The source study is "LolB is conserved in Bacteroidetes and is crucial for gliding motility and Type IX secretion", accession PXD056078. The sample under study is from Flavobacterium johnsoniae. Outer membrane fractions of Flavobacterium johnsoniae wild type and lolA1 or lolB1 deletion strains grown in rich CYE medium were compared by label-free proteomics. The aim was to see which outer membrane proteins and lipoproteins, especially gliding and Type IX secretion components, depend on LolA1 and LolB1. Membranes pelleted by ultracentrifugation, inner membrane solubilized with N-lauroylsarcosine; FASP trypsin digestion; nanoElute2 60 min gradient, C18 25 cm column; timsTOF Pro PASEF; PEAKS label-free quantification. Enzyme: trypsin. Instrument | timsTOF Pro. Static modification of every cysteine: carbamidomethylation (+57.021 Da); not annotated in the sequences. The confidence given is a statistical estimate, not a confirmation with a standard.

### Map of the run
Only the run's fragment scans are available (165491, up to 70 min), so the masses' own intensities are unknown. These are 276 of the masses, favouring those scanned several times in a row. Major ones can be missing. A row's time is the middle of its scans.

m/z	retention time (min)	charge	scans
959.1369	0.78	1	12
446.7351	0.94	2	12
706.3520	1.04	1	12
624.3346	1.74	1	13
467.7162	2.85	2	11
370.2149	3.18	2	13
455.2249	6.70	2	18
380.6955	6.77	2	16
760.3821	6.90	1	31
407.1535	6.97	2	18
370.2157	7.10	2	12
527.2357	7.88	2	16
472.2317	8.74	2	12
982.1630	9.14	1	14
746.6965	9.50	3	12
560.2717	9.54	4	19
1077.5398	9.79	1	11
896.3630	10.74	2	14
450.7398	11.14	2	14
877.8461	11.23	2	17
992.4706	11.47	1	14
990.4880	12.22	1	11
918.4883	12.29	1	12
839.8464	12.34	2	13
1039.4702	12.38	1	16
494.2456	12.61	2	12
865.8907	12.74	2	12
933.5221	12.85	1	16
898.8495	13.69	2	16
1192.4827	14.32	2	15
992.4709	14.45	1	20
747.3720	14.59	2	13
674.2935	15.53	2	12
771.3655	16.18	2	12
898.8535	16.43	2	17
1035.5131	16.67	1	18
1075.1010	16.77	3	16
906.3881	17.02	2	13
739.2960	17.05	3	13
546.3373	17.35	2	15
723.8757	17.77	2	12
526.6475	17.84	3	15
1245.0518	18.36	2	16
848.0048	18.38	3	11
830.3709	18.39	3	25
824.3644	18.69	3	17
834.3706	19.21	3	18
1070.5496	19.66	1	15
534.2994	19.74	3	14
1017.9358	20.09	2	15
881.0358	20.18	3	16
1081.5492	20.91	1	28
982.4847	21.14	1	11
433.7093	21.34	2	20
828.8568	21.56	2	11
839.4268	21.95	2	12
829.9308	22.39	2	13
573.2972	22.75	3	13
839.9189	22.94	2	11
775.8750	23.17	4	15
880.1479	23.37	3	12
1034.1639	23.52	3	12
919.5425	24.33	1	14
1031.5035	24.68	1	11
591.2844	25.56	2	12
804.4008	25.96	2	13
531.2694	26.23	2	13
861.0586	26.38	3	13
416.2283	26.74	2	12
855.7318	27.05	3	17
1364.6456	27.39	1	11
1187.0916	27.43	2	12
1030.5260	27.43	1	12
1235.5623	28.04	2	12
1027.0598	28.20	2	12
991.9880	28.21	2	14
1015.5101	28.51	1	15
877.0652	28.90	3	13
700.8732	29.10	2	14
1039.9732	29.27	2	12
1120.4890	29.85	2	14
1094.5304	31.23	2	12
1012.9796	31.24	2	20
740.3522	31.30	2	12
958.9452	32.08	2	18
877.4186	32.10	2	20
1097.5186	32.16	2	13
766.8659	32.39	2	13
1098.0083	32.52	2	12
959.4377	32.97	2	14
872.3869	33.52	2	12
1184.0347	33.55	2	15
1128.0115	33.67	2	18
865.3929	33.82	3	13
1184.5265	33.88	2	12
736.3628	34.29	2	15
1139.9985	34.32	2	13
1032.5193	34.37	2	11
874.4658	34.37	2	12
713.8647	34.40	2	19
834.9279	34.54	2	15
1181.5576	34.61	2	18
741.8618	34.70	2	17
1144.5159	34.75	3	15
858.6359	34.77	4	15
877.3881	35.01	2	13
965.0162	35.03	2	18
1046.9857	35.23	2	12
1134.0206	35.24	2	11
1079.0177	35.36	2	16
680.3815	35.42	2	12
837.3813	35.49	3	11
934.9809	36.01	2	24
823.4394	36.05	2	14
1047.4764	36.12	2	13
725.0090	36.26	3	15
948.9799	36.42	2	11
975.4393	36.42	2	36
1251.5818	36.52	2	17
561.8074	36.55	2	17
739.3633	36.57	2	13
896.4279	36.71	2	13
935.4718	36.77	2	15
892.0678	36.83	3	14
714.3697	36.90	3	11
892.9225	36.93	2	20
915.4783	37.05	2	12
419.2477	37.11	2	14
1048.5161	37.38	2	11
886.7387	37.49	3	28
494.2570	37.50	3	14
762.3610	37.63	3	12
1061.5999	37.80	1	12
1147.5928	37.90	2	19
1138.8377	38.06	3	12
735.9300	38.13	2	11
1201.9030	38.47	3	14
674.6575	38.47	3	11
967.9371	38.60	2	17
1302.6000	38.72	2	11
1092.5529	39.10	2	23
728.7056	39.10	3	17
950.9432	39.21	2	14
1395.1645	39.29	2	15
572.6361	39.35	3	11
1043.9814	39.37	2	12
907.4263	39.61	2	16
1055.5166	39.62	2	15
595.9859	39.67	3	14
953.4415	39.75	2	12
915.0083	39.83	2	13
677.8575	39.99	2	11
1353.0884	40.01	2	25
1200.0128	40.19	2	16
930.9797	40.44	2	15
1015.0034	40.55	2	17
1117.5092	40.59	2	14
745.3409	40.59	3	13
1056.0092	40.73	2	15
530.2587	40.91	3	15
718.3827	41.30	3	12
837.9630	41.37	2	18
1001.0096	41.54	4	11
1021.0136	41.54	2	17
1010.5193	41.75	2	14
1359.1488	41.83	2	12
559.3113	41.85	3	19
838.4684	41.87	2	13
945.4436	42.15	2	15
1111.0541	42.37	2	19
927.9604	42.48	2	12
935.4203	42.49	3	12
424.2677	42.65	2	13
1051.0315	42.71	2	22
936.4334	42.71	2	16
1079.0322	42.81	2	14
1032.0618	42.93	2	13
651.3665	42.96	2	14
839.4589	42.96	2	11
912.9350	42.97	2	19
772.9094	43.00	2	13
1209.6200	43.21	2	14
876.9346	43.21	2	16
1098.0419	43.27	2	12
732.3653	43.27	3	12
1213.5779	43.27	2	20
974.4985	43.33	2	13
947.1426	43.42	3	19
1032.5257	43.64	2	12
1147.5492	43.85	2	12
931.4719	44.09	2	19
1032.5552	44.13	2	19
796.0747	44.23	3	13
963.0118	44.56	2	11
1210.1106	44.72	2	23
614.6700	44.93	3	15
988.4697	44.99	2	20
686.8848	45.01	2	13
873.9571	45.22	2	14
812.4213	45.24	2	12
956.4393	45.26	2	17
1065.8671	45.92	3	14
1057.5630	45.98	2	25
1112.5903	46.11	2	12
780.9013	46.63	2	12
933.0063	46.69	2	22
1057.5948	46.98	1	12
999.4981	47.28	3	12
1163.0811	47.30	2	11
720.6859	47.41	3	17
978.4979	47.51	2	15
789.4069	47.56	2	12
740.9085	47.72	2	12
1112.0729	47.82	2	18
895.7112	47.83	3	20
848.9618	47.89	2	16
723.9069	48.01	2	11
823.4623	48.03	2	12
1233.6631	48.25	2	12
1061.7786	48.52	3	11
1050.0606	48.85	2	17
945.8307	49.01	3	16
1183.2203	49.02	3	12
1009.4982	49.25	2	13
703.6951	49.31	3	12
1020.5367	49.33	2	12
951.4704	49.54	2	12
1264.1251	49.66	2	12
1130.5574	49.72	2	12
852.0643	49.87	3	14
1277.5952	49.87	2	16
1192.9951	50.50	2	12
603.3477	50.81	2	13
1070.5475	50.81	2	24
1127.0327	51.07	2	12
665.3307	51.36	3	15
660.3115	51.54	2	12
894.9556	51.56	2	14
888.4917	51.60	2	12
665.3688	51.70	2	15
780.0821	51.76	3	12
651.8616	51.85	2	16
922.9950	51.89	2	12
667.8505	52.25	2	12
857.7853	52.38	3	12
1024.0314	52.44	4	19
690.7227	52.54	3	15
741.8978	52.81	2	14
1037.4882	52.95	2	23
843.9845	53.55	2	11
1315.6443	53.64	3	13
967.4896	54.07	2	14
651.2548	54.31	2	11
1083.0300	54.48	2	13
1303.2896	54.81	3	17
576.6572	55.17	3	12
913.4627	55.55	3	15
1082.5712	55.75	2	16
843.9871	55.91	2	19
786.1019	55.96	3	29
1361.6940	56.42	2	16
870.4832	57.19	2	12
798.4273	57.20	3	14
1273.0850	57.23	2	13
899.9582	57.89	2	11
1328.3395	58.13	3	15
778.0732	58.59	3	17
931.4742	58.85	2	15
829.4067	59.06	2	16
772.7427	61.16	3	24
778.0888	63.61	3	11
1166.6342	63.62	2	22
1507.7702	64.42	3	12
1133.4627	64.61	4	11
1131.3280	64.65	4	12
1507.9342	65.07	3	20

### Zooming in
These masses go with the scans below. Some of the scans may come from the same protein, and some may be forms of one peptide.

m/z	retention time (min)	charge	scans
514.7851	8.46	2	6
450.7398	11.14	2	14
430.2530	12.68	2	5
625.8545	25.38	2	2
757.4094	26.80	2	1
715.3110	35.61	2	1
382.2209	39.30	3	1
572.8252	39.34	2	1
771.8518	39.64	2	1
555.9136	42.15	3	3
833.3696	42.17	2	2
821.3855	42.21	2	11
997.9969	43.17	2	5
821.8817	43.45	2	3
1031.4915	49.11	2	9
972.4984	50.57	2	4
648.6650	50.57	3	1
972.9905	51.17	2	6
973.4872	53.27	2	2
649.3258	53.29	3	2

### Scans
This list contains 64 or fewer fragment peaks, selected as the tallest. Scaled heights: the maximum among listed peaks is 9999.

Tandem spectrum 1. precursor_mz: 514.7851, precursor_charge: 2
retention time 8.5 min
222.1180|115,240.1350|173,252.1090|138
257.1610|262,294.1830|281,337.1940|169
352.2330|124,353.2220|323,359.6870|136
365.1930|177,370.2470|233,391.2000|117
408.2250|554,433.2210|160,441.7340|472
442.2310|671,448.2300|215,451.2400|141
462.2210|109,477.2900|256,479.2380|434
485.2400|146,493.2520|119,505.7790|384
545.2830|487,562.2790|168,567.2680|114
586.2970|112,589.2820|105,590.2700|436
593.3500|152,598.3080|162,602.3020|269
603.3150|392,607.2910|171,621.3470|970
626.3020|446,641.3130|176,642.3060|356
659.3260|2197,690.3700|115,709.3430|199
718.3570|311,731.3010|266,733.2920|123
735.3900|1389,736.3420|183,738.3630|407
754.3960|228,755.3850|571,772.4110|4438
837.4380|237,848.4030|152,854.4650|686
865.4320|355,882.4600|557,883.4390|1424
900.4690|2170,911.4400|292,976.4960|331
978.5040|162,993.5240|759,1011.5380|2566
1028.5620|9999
Fragment annotation:
- y2+, 294.1830
- y3+, 408.2250
- y4+, 545.2830
- y5+, 602.3020
- y6+, 659.3260
- y7+, 772.4110
- y8+, 900.4690
- b2+, 257.1610
- b3+, 370.2470
- b6+, 621.3470
- b7+, 735.3900
- b8+, 882.4600
- b8++, 441.7340
- y3-NH3+, 391.2000
- y6-NH3+, 642.3060
- y7-NH3+, 755.3850
- y8-NH3+, 883.4390
- b2-NH3+, 240.1350
- b3-H2O+, 352.2330
- b3-NH3+, 353.2220
- b7-NH3+, 718.3570
- b7-NH3++, 359.6870
- b8-NH3+, 865.4320
- b8-NH3++, 433.2210
- a6+, 593.3500
- a8+, 854.4650
- p-H2O++, 505.7790
- p+, 1028.5620
- HN internal, 252.1090
- LGGH internal, 365.1930
Proposed peptide: KQLGGHNFK
Match probability: 99%
Close rivals: nothing close

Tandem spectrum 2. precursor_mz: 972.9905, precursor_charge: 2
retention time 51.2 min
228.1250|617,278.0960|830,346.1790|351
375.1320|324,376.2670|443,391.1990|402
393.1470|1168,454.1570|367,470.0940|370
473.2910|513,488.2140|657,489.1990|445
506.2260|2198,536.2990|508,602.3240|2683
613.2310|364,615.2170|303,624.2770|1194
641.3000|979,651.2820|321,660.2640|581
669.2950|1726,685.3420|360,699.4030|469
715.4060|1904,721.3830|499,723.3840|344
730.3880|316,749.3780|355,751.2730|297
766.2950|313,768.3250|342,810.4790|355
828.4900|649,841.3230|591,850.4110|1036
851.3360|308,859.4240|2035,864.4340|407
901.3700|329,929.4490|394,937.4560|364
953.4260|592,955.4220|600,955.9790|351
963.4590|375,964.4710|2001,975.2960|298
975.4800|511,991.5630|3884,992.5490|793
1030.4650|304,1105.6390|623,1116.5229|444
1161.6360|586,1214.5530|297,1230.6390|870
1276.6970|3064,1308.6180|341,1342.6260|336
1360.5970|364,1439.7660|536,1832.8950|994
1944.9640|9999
Fragment annotation:
- y4+, 473.2910
- y5+, 602.3240
- y6+, 715.4060
- y7+, 828.4900
- y8+, 991.5630
- y11+, 1276.6970
- y12+, 1439.7660
- y14++, 859.4240
- b3+, 391.1990
- b4+, 506.2260
- b5+, 669.2950
- b7+, 841.3230
- y7-H2O+, 810.4790
- y14-H2O++, 850.4110
- b4-H2O+, 488.2140
- b4-NH3+, 489.1990
- b5-H2O+, 651.2820
- b6-H2O+, 766.2950
- p-NH3++, 964.4710
- p+, 1944.9640
Proposed peptide: LNYDYN[Deamidated]GIYLLELNAR
Match probability: 55%
Close rivals: something unlisted, 45%

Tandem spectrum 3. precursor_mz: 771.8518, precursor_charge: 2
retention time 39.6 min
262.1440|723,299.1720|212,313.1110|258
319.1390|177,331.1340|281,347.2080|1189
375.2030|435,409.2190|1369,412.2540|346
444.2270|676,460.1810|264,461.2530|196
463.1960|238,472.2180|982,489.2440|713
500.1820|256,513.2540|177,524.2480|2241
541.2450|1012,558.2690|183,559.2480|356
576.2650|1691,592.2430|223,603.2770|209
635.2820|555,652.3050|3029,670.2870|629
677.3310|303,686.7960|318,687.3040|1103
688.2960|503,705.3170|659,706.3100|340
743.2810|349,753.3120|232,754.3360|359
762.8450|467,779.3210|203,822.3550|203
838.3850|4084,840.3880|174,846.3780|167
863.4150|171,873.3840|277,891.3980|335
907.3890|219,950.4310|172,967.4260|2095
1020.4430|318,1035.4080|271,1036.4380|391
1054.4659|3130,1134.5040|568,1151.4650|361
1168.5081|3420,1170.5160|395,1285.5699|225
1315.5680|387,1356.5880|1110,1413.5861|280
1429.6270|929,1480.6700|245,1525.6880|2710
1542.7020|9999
Fragment annotation:
- y3+, 409.2190
- y4+, 524.2480
- y5+, 652.3050
- y6+, 838.3850
- y7+, 967.4260
- y8+, 1054.4659
- y9+, 1168.5081
- y10+, 1315.5680
- y11++, 686.7960
- y12+, 1429.6270
- b4+, 375.2030
- b5+, 489.2440
- b7+, 705.3170
- b8+, 891.3980
- b10+, 1134.5040
- y5-NH3+, 635.2820
- y8-H2O+, 1036.4380
- y9-NH3+, 1151.4650
- y12-H2O++, 706.3100
- b5-NH3+, 472.2180
- b6-H2O+, 558.2690
- b6-NH3+, 559.2480
- b7-H2O+, 687.3040
- b7-NH3+, 688.2960
- b8-H2O+, 873.3840
- a4+, 347.2080
- a5+, 461.2530
- p-H2O++, 762.8450
- p+, 1542.7020
- GFN internal, 319.1390
Proposed peptide: LGGFNSEWQDFSR
Match probability: 99%
Close rivals: nothing close

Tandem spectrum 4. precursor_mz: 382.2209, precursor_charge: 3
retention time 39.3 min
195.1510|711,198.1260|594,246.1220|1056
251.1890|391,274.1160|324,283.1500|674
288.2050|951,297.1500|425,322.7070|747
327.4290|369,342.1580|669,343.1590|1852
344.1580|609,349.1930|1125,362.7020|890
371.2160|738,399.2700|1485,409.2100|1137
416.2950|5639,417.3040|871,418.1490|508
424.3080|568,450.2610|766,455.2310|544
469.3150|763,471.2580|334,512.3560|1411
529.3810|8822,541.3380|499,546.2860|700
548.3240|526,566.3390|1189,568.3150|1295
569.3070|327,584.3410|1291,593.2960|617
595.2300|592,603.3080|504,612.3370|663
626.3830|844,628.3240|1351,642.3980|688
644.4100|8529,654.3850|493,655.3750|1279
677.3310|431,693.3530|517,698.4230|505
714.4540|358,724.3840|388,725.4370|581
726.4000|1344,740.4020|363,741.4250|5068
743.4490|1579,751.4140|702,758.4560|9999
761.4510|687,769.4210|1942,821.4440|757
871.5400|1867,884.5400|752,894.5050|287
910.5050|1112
Fragment annotation:
- y2+, 288.2050
- y3+, 416.2950
- y4+, 529.3810
- y5+, 644.4100
- y5++, 322.7070
- y6+, 758.4560
- y7+, 871.5400
- b2+, 274.1160
- y3-NH3+, 399.2700
- y4-NH3+, 512.3560
- y6-NH3+, 741.4250
- y6-NH3++, 371.2160
- a2+, 246.1220
- LND internal, 343.1590
- NDLK internal, 471.2580
Proposed peptide: SWLNDLKLR
Match probability: 99%
Close rivals: nothing close

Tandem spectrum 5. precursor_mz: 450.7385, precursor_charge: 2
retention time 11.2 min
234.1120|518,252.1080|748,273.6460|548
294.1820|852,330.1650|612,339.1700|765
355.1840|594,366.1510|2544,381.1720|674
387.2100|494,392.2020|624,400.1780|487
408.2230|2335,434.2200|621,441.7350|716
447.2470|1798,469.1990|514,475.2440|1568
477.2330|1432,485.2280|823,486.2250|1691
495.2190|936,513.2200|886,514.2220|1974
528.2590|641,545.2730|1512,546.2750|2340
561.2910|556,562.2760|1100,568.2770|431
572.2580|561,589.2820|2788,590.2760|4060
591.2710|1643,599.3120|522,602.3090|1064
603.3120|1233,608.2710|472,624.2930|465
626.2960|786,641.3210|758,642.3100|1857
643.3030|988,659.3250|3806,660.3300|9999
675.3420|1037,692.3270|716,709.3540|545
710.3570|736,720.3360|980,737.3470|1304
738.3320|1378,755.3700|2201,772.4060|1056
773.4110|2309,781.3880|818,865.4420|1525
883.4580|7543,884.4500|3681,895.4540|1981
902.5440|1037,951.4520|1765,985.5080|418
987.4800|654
Compared with scan 1, this peptide measures about 128.09 Da lighter. The peaks in common include scan 1's y2+, y3+, y4+, y5+, y6+ and y7+.
Fragment annotation:
- y2+, 294.1820
- y3+, 408.2230
- y4+, 545.2730
- y5+, 602.3090
- y6+, 659.3250
- y6++, 330.1650
- y7+, 772.4060
- y4-NH3+, 528.2590
- y7-NH3+, 755.3700
- b4-NH3+, 339.1700
- b5-H2O+, 475.2440
- b6-H2O+, 589.2820
- b6-NH3+, 590.2760
- p-H2O++, 441.7350
- GGH internal, 252.1080
- GGHN internal, 366.1510
Proposed peptide: QLGGHNFK
Match probability: 99%
Close rivals: nothing close

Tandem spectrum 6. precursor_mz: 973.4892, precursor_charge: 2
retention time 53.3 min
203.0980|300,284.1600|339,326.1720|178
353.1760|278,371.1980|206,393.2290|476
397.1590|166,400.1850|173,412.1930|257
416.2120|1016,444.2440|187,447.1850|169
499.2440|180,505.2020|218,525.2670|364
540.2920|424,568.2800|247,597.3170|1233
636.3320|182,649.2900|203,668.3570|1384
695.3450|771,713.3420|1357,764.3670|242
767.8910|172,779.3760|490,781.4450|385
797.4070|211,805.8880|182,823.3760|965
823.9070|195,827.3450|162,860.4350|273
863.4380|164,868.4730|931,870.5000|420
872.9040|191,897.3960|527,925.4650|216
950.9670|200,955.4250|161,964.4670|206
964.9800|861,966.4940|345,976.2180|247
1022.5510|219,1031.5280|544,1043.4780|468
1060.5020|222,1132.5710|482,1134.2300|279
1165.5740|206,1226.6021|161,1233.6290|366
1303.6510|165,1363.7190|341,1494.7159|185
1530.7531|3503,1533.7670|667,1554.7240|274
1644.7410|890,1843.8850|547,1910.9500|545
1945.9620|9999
Fragment annotation:
- y3+, 393.2290
- y4+, 540.2920
- y5+, 597.3170
- y6+, 668.3570
- y7+, 781.4450
- y8+, 868.4730
- y9+, 1031.5280
- y10+, 1132.5710
- y11+, 1233.6290
- y14+, 1530.7531
- b4+, 416.2120
- b7+, 713.3420
- b3-H2O+, 284.1600
- b7-H2O+, 695.3450
- b10-H2O+, 1060.5020
- p-H2O++, 964.4670
- p-NH3++, 964.9800
- p+, 1945.9620
Proposed peptide: TSLNPAETTYSIAGFFAR
Match probability: 99%
Close rivals: nothing close

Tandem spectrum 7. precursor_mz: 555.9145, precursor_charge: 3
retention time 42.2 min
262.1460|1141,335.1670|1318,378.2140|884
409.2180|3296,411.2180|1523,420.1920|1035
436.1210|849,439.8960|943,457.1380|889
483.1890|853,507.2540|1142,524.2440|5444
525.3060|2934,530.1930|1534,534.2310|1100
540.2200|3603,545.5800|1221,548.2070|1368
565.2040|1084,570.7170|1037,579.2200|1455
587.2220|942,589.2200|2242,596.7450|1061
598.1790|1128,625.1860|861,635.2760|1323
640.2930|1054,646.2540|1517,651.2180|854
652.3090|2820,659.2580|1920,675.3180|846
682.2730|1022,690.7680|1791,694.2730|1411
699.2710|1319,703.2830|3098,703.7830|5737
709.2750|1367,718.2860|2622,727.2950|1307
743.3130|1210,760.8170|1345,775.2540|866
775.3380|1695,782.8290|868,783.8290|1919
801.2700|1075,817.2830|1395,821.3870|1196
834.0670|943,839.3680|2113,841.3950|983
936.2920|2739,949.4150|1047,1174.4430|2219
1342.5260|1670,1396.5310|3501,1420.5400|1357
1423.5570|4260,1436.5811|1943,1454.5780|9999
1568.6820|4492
Against scan 3, the neutral mass is about 123.03 Da heavier. Recurring here: scan 3's y3+, y4+ and y5+.
Fragment annotation:
- y2+, 262.1460
- y3+, 409.2180
- y4+, 524.2440
- y5+, 652.3090
- y9++, 596.7450
- y11+, 1396.5310
- y12++, 727.2950
- y13++, 783.8290
- y5-NH3+, 635.2760
- y9-H2O+, 1174.4430
- y12-H2O++, 718.2860
Proposed peptide: VLGGFNSEWQDFSR plus an aluminium ion in place of three protons (+23.958 Da), site not determined
Match probability: 90%
Close rivals: nothing close

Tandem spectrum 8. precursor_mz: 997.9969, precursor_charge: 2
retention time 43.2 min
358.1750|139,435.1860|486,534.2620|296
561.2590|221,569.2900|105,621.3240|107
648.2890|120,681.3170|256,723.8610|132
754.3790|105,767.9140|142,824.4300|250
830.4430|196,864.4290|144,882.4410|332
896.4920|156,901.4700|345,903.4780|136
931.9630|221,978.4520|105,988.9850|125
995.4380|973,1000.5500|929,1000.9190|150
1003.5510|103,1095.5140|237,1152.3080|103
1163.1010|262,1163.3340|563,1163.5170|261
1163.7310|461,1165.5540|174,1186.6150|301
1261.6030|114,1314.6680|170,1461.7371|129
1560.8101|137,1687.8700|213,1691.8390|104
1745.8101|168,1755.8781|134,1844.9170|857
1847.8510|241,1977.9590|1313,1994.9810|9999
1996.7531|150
Fragment annotation:
- y5+, 435.1860
- y6+, 534.2620
- y7+, 681.3170
- y10+, 995.4380
- y12+, 1165.5540
- b7+, 830.4430
- b8+, 901.4700
- b9+, 1000.5500
- b11+, 1186.6150
- b12+, 1314.6680
- b13+, 1461.7371
- b14+, 1560.8101
- b15++, 824.4300
- b18++, 931.9630
- y13-NH3+, 1261.6030
- b18-H2O+, 1844.9170
- p-H2O++, 988.9850
- p+, 1994.9810
Proposed peptide: TKPEFNLAVGEQFVSGSAN
Match probability: 99%
Close rivals: nothing close

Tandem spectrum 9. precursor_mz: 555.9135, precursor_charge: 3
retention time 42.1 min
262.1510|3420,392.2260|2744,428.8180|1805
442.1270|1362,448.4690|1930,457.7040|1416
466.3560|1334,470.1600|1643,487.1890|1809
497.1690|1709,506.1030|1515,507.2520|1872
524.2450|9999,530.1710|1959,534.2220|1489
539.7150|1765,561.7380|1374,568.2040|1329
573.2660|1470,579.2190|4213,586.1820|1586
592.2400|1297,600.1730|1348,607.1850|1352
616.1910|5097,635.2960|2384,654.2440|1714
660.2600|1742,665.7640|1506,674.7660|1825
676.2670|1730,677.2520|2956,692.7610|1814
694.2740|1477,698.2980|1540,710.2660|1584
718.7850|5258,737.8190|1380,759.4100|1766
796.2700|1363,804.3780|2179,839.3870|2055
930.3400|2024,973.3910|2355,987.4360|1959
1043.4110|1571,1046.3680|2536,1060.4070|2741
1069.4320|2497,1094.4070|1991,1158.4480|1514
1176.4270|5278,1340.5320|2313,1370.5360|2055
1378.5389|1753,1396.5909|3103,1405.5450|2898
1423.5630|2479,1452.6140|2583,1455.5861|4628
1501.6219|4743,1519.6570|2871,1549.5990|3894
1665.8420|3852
Fragment annotation:
- y2+, 262.1510
- y5+, 676.2670
- y8++, 539.7150
- b8+, 804.3780
- y7-H2O+, 973.3910
- y7-H2O++, 487.1890
- y8-H2O+, 1060.4070
- y11-H2O+, 1378.5389
- y12-NH3++, 718.7850
- y13-NH3+, 1549.5990
Proposed peptide: VLGGFNSEWQDFSR with an aluminium ion in place of three protons (+23.958 Da); the site is not settled
Match probability: 25%
Close rivals: something unlisted, 75%

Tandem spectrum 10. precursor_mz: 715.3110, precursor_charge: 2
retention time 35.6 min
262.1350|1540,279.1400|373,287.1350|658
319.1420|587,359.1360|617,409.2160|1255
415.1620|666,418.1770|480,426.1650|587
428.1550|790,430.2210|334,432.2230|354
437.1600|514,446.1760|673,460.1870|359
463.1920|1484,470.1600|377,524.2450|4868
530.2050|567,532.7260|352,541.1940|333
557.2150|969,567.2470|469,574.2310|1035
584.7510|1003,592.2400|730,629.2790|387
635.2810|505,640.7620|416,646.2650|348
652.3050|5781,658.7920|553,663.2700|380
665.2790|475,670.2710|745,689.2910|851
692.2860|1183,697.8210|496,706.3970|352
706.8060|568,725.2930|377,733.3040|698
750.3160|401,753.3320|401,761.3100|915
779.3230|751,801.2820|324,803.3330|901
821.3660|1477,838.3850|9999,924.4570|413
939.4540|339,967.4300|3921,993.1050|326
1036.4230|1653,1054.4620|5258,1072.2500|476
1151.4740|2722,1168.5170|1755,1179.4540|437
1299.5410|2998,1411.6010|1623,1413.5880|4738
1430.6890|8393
Relative to scan 3, this peptide measures about 113.08 Da lighter. Shared peaks include that scan's y3+, y4+, y5+, y6+, y7+, y8+ and y9+. Shifted by that mass: that scan's b7+ to 592.2400 (b6+ here).
Fragment annotation:
- y3+, 409.2160
- y4+, 524.2450
- y5+, 652.3050
- y6+, 838.3850
- y7+, 967.4300
- y8+, 1054.4620
- y9+, 1168.5170
- y9++, 584.7510
- b5+, 463.1920
- b6+, 592.2400
- y5-NH3+, 635.2810
- y6-NH3+, 821.3660
- y9-NH3+, 1151.4740
- b4-NH3+, 359.1360
- b6-H2O+, 574.2310
- p-NH3++, 706.8060
- GFN internal, 319.1420
Proposed peptide: GGFNSEWQDFSR
Match probability: 99%
Close rivals: nothing close

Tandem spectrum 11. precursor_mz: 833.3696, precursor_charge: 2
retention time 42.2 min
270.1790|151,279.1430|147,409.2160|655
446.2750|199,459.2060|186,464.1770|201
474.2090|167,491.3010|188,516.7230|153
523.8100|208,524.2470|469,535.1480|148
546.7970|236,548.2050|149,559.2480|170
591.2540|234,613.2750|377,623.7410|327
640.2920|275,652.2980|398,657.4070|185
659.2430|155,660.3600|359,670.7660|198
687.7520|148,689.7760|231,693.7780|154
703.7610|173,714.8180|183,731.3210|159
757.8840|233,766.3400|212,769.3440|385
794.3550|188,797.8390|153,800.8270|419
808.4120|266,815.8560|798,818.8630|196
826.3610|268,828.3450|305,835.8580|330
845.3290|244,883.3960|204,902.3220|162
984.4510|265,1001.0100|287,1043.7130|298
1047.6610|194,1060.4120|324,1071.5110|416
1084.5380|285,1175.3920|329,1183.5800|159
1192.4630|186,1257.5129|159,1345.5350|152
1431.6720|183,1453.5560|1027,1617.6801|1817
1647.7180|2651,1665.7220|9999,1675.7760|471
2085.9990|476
Fragment annotation: none made
Proposed peptide: none found

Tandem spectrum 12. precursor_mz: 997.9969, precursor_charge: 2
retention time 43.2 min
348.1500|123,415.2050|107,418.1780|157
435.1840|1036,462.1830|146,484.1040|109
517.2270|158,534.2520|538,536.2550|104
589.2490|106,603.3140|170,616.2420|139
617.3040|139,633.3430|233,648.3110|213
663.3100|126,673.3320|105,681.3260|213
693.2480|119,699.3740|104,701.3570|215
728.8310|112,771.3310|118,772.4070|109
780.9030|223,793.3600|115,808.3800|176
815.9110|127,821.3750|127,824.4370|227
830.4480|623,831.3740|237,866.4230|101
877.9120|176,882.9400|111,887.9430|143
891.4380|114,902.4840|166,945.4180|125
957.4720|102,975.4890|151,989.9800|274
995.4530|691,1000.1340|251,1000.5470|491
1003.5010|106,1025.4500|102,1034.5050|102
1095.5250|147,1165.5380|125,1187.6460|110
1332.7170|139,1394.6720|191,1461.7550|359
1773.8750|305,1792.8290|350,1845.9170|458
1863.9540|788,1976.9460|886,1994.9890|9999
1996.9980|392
Same precursor as scan 8 and at about the same time. Shared peaks include that scan's b9+, b13+, b15++, y5+, y6+, y7+, y10+ and y12+.
Fragment annotation:
- y4+, 348.1500
- y5+, 435.1840
- y6+, 534.2520
- y7+, 681.3260
- y10+, 995.4530
- y12+, 1165.5380
- b5+, 603.3140
- b7+, 830.4480
- b9+, 1000.5470
- b13+, 1461.7550
- b14++, 780.9030
- b15++, 824.4370
- y6-NH3+, 517.2270
- y7-H2O+, 663.3100
- b14-NH3++, 772.4070
- b15-NH3++, 815.9110
- b17-H2O+, 1773.8750
- b17-NH3++, 887.9430
- b18-NH3+, 1845.9170
- p+, 1994.9890
Proposed peptide: TKPEFNLAVGEQFVSGSAN
Match probability: 90%
Close rivals: nothing close

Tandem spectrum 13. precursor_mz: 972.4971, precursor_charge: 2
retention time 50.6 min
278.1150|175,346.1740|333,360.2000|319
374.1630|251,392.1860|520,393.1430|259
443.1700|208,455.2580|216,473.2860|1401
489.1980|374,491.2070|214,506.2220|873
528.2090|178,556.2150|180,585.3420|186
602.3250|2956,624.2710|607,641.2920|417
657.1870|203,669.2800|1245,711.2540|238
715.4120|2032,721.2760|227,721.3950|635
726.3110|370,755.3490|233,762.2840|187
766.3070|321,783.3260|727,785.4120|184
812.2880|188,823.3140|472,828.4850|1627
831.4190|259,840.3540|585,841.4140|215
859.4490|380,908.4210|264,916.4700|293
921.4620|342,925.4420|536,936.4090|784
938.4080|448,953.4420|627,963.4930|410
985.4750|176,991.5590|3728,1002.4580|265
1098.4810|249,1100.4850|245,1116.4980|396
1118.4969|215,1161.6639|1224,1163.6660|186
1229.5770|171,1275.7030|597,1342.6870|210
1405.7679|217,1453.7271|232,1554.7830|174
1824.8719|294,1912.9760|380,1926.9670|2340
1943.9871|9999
Fragment annotation:
- y3+, 360.2000
- y4+, 473.2860
- y5+, 602.3250
- y6+, 715.4120
- y7+, 828.4850
- y8+, 991.5590
- y10+, 1161.6639
- y11+, 1275.7030
- b4+, 506.2220
- b5+, 669.2800
- b6+, 783.3260
- b7+, 840.3540
- b8+, 953.4420
- b9+, 1116.4980
- b10+, 1229.5770
- b11+, 1342.6870
- b4-NH3+, 489.1980
- b6-NH3+, 766.3070
- b7-NH3+, 823.3140
- b8-NH3+, 936.4090
- b9-H2O+, 1098.4810
- b12-H2O+, 1453.7271
- a5+, 641.2920
- a8+, 925.4420
- p-H2O++, 963.4930
- p+, 1943.9871
- NY internal, 278.1150
- NYD internal, 393.1430
Proposed peptide: LNYDYNGIYLLELNAR
Match probability: 99%
Close rivals: nothing close

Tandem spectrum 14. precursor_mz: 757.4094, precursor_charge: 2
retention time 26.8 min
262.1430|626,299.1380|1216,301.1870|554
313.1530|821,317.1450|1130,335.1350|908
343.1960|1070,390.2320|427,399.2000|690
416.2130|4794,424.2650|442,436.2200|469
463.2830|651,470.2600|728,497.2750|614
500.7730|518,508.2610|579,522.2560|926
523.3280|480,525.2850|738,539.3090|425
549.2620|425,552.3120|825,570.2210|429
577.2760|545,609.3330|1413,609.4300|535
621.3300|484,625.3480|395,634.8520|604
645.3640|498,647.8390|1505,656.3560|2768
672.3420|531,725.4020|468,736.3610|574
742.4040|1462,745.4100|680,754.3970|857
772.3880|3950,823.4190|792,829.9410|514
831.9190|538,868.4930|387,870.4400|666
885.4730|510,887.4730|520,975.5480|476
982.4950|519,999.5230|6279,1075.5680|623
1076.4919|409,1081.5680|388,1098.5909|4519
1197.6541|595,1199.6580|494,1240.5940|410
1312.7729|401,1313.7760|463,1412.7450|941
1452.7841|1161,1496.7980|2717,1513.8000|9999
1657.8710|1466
Fragment annotation:
- y4+, 552.3120
- y5+, 609.3330
- y6+, 772.3880
- y7+, 885.4730
- y8+, 999.5230
- y9+, 1098.5909
- y10+, 1197.6541
- y11++, 656.3560
- y12+, 1412.7450
- b3+, 317.1450
- b4+, 416.2130
- b7+, 742.4040
- y8-NH3+, 982.4950
- y9-NH3+, 1081.5680
- y11-NH3++, 647.8390
- b3-H2O+, 299.1380
- b5-H2O+, 497.2750
- p+, 1513.8000
- YGN internal, 335.1350
Proposed peptide: TTNVVNIYGNYKK
Match probability: 99%
Close rivals: nothing close

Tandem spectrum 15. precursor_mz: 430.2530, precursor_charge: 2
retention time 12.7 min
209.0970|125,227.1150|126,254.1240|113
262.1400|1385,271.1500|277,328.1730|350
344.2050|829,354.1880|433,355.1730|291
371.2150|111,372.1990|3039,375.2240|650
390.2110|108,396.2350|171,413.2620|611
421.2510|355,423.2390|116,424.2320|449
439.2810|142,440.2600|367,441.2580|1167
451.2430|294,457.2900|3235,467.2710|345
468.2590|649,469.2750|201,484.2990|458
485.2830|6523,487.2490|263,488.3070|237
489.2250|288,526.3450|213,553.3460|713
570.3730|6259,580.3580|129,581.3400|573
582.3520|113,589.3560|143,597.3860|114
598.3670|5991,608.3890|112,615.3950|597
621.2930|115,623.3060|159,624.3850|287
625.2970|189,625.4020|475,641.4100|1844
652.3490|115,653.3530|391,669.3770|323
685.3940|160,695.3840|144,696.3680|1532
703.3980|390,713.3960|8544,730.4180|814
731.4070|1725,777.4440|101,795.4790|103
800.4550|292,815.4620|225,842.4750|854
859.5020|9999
Fragment annotation:
- y2+, 262.1400
- y3+, 375.2240
- y4+, 488.3070
- y5+, 589.3560
- y6+, 703.3980
- b2+, 271.1500
- b3+, 372.1990
- b4+, 485.2830
- b5+, 598.3670
- b6+, 713.3960
- y6-H2O+, 685.3940
- b2-NH3+, 254.1240
- b3-H2O+, 354.1880
- b3-NH3+, 355.1730
- b4-H2O+, 467.2710
- b4-NH3+, 468.2590
- b5-H2O+, 580.3580
- b5-NH3+, 581.3400
- b6-H2O+, 695.3840
- b6-NH3+, 696.3680
- a3+, 344.2050
- a4+, 457.2900
- a5+, 570.3730
- p-H2O++, 421.2510
- p+, 859.5020
Proposed peptide: RNTLLDK
Match probability: 99%
Close rivals: nothing close

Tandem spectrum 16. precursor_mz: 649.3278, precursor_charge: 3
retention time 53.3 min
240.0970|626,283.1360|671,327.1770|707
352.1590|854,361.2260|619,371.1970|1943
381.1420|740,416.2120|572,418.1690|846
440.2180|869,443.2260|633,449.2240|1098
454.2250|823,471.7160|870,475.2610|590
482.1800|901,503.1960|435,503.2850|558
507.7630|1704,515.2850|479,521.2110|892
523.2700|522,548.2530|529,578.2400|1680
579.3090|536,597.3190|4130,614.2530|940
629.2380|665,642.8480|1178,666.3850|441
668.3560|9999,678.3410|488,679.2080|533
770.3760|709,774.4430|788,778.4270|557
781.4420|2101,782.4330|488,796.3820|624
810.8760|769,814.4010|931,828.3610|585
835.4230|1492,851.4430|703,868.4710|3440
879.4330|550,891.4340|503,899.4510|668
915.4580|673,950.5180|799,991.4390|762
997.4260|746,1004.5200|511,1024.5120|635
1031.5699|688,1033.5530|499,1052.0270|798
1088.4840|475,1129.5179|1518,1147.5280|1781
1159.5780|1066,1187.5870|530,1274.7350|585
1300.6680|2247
The same neutral mass as scan 6, at another charge and at about the same time. Recurring here: scan 6's b4+, y5+, y6+, y7+ and y8+.
Fragment annotation:
- y5+, 597.3190
- y6+, 668.3560
- y7+, 781.4420
- y8+, 868.4710
- b4+, 416.2120
- b8+, 814.4010
- b9+, 915.4580
- y4-NH3+, 523.2700
- y8-NH3+, 851.4430
- y9-NH3++, 507.7630
- b8-H2O+, 796.3820
- b11-H2O+, 1147.5280
Proposed peptide: TSLNPAETTYSIAGFFAR
Match probability: 90%
Close rivals: nothing close

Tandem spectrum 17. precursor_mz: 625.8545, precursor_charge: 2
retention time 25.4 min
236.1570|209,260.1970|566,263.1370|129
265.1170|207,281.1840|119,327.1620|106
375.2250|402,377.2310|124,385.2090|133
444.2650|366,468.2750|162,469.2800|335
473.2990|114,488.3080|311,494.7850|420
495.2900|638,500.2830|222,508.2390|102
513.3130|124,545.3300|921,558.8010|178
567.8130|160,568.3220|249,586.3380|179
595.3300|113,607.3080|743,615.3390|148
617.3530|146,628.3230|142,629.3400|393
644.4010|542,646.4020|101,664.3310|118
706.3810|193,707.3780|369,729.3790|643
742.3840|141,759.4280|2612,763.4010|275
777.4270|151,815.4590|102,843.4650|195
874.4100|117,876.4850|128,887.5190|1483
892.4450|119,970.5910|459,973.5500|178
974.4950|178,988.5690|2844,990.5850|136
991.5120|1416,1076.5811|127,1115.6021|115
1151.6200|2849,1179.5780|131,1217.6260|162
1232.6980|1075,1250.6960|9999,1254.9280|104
Fragment annotation:
- y2+, 260.1970
- y3+, 375.2250
- y4+, 488.3080
- y5+, 545.3300
- y6+, 644.4010
- y7+, 759.4280
- y8+, 887.5190
- y8++, 444.2650
- y9+, 988.5690
- y9++, 494.7850
- y10+, 1151.6200
- b2+, 263.1370
- b5+, 607.3080
- b6+, 706.3810
- b7+, 763.4010
- b8+, 876.4850
- b9+, 991.5120
- y10-NH3++, 567.8130
- b9-NH3+, 974.4950
- p+, 1250.6960
- YT internal, 265.1170
- DVGI internal, 385.2090
- YTKD internal, 508.2390
Proposed peptide: VYTKDVGIDIK
Match probability: 99%
Close rivals: nothing close

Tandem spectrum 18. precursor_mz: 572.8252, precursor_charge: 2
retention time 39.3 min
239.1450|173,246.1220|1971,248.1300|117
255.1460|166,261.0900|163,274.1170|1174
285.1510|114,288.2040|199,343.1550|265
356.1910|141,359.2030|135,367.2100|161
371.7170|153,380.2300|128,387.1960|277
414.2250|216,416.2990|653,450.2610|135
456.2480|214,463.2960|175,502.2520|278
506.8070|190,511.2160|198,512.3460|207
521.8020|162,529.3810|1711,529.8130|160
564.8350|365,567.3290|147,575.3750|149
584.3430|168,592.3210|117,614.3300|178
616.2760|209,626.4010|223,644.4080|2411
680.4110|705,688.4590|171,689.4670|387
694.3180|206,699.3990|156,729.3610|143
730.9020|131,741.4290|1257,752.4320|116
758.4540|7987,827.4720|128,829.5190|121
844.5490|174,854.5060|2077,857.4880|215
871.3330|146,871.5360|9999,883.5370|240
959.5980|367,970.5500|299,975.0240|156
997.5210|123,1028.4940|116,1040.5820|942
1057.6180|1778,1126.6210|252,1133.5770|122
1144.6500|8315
Same neutral mass as scan 4, at another charge and at about the same time. Shared peaks include scan 4's b2+, y2+, y3+, y4+, y5+, y6+ and y7+.
Fragment annotation:
- y2+, 288.2040
- y3+, 416.2990
- y4+, 529.3810
- y5+, 644.4080
- y6+, 758.4540
- y7+, 871.5360
- y8+, 1057.6180
- b2+, 274.1170
- b3+, 387.1960
- b5+, 616.2760
- b6+, 729.3610
- b8+, 970.5500
- y4-NH3+, 512.3460
- y5-H2O+, 626.4010
- y6-NH3+, 741.4290
- y7-NH3+, 854.5060
- y8-NH3+, 1040.5820
- a2+, 246.1220
- a3+, 359.2030
- p+, 1144.6500
- LNDL internal, 456.2480
Proposed peptide: SWLNDLKLR
Match probability: 99%
Close rivals: nothing close
Probable second peptide in the scan: ALNGVILITTK/2 at m/z 571.86, with b4+ 356.1910, y5+ 575.3750, y6+ 688.4590, y8+ 844.5490

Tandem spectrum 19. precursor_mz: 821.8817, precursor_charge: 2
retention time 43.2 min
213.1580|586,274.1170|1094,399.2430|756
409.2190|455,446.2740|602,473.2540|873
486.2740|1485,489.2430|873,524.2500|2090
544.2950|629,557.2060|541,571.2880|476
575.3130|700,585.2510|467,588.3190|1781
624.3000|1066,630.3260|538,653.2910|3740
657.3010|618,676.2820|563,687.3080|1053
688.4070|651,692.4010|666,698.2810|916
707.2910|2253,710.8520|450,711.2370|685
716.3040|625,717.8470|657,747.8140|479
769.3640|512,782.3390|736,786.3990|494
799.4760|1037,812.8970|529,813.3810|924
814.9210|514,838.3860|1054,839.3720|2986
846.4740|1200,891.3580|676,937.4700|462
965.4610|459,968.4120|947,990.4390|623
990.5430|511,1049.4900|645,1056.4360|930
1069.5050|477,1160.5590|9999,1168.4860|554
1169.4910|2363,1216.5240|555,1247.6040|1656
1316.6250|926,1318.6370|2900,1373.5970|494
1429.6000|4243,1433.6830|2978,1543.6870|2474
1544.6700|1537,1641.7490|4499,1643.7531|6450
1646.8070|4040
Against scan 7, the neutral mass is about 22.97 Da lighter. Recurring here: that scan's y3+ and y4+. Shifted by that mass, divided by the ion's charge: scan 7's y9++ to 585.2510.
Fragment annotation:
- y3+, 409.2190
- y4+, 524.2500
- y5+, 653.2910
- y6+, 839.3720
- y7+, 968.4120
- y9+, 1169.4910
- y9++, 585.2510
- y11+, 1373.5970
- y13+, 1543.6870
- b2+, 213.1580
- b6+, 588.3190
- y12-NH3++, 707.2910
- b6-NH3+, 571.2880
- b11-H2O+, 1216.5240
- p-NH3++, 813.3810
Proposed peptide: VLGGFNSEWQ[Deamidated]DFSR
Match probability: 99%
Close rivals: nothing close

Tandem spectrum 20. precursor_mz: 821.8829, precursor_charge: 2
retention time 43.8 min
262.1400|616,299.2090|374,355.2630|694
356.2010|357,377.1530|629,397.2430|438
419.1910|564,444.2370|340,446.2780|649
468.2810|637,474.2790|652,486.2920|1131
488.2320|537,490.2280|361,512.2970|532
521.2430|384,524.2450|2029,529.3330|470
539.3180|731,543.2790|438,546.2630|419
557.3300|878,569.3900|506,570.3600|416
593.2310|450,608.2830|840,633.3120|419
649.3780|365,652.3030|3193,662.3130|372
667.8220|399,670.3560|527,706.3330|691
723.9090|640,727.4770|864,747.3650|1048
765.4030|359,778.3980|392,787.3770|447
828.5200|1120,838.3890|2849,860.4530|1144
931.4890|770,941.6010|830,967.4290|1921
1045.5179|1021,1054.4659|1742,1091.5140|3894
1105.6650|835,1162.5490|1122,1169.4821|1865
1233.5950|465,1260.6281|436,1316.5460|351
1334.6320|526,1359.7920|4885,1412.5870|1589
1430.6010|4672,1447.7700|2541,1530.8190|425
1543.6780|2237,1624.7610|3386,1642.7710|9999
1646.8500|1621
The same precursor as scan 19. A modification may sit on another residue here, which would move the fragments between the two sites. Recurring here: scan 19's y4+, y9+ and y13+.
Fragment annotation:
- y4+, 524.2450
- y5+, 652.3030
- y6+, 838.3890
- y7+, 967.4290
- y8+, 1054.4659
- y9+, 1169.4821
- y10+, 1316.5460
- y12+, 1430.6010
- y13+, 1543.6780
- b5+, 474.2790
- y12-H2O+, 1412.5870
- b8-H2O+, 787.3770
- a5+, 446.2780
Proposed peptide: VLGGFN[Deamidated]SEWQDFSR
Match probability: 99%
Close rivals: nothing close

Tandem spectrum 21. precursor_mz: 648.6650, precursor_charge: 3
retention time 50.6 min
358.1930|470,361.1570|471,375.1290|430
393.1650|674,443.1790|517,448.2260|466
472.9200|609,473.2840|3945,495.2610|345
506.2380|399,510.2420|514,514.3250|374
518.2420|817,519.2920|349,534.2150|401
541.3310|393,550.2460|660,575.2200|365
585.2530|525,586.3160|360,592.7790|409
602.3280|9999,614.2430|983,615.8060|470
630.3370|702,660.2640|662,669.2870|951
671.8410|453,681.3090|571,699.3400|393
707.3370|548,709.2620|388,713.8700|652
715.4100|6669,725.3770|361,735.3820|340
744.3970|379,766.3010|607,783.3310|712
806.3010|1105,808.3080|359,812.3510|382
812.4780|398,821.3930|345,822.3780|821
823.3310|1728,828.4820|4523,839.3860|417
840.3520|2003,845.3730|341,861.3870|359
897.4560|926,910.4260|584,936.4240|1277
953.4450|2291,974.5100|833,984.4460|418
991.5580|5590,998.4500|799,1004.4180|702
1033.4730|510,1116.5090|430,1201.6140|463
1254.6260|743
The same neutral mass as scan 13, at another charge and at about the same time. Shared peaks include scan 13's b6+, b7+, b8+, b9+, y4+, y5+, y6+ and y8+.
Fragment annotation:
- y4+, 473.2840
- y5+, 602.3280
- y6+, 715.4100
- y8+, 991.5580
- b5+, 669.2870
- b6+, 783.3310
- b7+, 840.3520
- b8+, 953.4450
- b9+, 1116.5090
- b6-NH3+, 766.3010
- b7-NH3+, 823.3310
Proposed peptide: LNYDYNGIYLLELNAR
Match probability: 99%
Close rivals: nothing close

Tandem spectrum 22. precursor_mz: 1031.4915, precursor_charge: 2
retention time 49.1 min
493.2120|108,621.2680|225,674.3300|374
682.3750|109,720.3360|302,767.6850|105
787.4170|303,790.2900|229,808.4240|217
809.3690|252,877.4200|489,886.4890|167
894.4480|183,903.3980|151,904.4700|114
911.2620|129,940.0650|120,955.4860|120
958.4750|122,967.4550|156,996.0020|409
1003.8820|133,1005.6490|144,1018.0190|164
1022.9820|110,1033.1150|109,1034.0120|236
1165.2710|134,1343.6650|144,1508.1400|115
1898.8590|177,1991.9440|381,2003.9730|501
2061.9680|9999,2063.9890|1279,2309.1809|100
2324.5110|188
Fragment annotation:
- y8+, 808.4240
- y9+, 955.4860
- b7+, 903.3980
- b17-NH3+, 1898.8590
- p-NH3++, 1022.9820
- p+, 2061.9680
Proposed peptide: FPTNEQWGFFPSASVGYK
Match probability: 60%
Close rivals: something unlisted, 40%

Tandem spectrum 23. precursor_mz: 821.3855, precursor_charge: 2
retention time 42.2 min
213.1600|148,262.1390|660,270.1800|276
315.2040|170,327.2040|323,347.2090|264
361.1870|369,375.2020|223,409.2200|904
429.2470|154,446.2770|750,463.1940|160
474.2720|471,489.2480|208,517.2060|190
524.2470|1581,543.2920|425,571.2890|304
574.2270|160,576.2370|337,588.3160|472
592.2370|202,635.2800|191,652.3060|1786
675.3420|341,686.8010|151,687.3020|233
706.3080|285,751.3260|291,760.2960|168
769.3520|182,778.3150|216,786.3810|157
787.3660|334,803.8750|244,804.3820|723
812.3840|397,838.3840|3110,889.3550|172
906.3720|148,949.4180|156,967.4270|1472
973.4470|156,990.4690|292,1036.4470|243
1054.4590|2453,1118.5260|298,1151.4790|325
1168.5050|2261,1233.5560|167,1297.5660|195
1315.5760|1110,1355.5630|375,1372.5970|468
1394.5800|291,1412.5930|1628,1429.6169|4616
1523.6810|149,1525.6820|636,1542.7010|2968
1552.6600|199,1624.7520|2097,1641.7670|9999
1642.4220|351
Compared with scan 19, this peptide measures about 0.99 Da lighter. Shared peaks include that scan's b2+, b6+, y3+ and y4+. Shifted by that mass: scan 19's y5+ to 652.3060, y6+ to 838.3840, y7+ to 967.4270, y9+ to 1168.5050, y11+ to 1372.5970.
Fragment annotation:
- y3+, 409.2200
- y4+, 524.2470
- y5+, 652.3060
- y6+, 838.3840
- y7+, 967.4270
- y8+, 1054.4590
- y9+, 1168.5050
- y10+, 1315.5760
- y11+, 1372.5970
- y11++, 686.8010
- y12+, 1429.6169
- y13+, 1542.7010
- b2+, 213.1600
- b3+, 270.1800
- b4+, 327.2040
- b5+, 474.2720
- b6+, 588.3160
- b7+, 675.3420
- b8+, 804.3820
- b9+, 990.4690
- b10+, 1118.5260
- b11+, 1233.5560
- y5-NH3+, 635.2800
- y7-H2O+, 949.4180
- y8-H2O+, 1036.4470
- y9-NH3+, 1151.4790
- y9-NH3++, 576.2370
- y10-H2O+, 1297.5660
- y11-NH3+, 1355.5630
- y12-NH3+, 1412.5930
- y12-H2O++, 706.3080
- y13-NH3+, 1525.6820
- b6-NH3+, 571.2890
- b8-H2O+, 786.3810
- b8-NH3+, 787.3660
- b9-NH3+, 973.4470
- a5+, 446.2770
- p-H2O++, 812.3840
- p+, 1641.7670
- LGGF internal, 375.2020
- NSEW internal, 517.2060
- y11++ iso1, 687.3020
Proposed peptide: VLGGFNSEWQDFSR
Match probability: 99%
Close rivals: nothing close

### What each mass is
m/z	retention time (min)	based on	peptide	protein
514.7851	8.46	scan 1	KQLGGHNFK	SusC-like TonB-dependent receptor (A5FAF5)
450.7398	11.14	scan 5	QLGGHNFK	SusC-like TonB-dependent receptor (A5FAF5)
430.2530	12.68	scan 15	RNTLLDK	SusC-like TonB-dependent receptor (A5FAF5)
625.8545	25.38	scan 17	VYTKDVGIDIK	SusC-like TonB-dependent receptor (A5FAF5)
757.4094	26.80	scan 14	TTNVVNIYGNYKK	SusC-like TonB-dependent receptor (A5FAF5)
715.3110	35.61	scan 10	GGFNSEWQDFSR	SusC-like TonB-dependent receptor (A5FAF5)
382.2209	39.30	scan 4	SWLNDLKLR	SusC-like TonB-dependent receptor (A5FAF5)
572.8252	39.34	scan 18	SWLNDLKLR	SusC-like TonB-dependent receptor (A5FAF5)
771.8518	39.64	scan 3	LGGFNSEWQDFSR	SusC-like TonB-dependent receptor (A5FAF5)
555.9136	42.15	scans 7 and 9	VLGGFNSEWQDFSR, carrying an aluminium ion in place of three protons (+23.958 Da) at an undetermined site	SusC-like TonB-dependent receptor (A5FAF5)
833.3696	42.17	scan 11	unknown	-
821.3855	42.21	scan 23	VLGGFNSEWQDFSR	SusC-like TonB-dependent receptor (A5FAF5)
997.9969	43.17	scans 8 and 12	TKPEFNLAVGEQFVSGSAN	SusC-like TonB-dependent receptor (A5FAF5)
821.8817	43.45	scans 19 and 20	VLGGFN[Deamidated]SEWQDFSR	SusC-like TonB-dependent receptor (A5FAF5)
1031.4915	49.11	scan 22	FPTNEQWGFFPSASVGYK (uncertain)	SusC-like TonB-dependent receptor (A5FAF5), if the peptide is right
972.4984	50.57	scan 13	LNYDYNGIYLLELNAR	SusC-like TonB-dependent receptor (A5FAF5)
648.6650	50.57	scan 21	LNYDYNGIYLLELNAR	SusC-like TonB-dependent receptor (A5FAF5)
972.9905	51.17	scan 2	LNYDYN[Deamidated]GIYLLELNAR (uncertain)	SusC-like TonB-dependent receptor (A5FAF5), if the peptide is right
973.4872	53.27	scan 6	TSLNPAETTYSIAGFFAR	SusC-like TonB-dependent receptor (A5FAF5)
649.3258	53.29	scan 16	TSLNPAETTYSIAGFFAR	SusC-like TonB-dependent receptor (A5FAF5)

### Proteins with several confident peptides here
- Scans 1, 3, 4, 5, 6, 7, 8, 10, 12, 13, 14, 15, 16, 17, 18, 19, 20, 21 and 23: 12 peptides of SusC-like TonB-dependent receptor (Fjoh_4814, A5FAF5). These scans cover residues 541-575, 580-639, 675-683 and 736-746 of its 1095 residues. Scans 2, 9 and 22 may belong here too.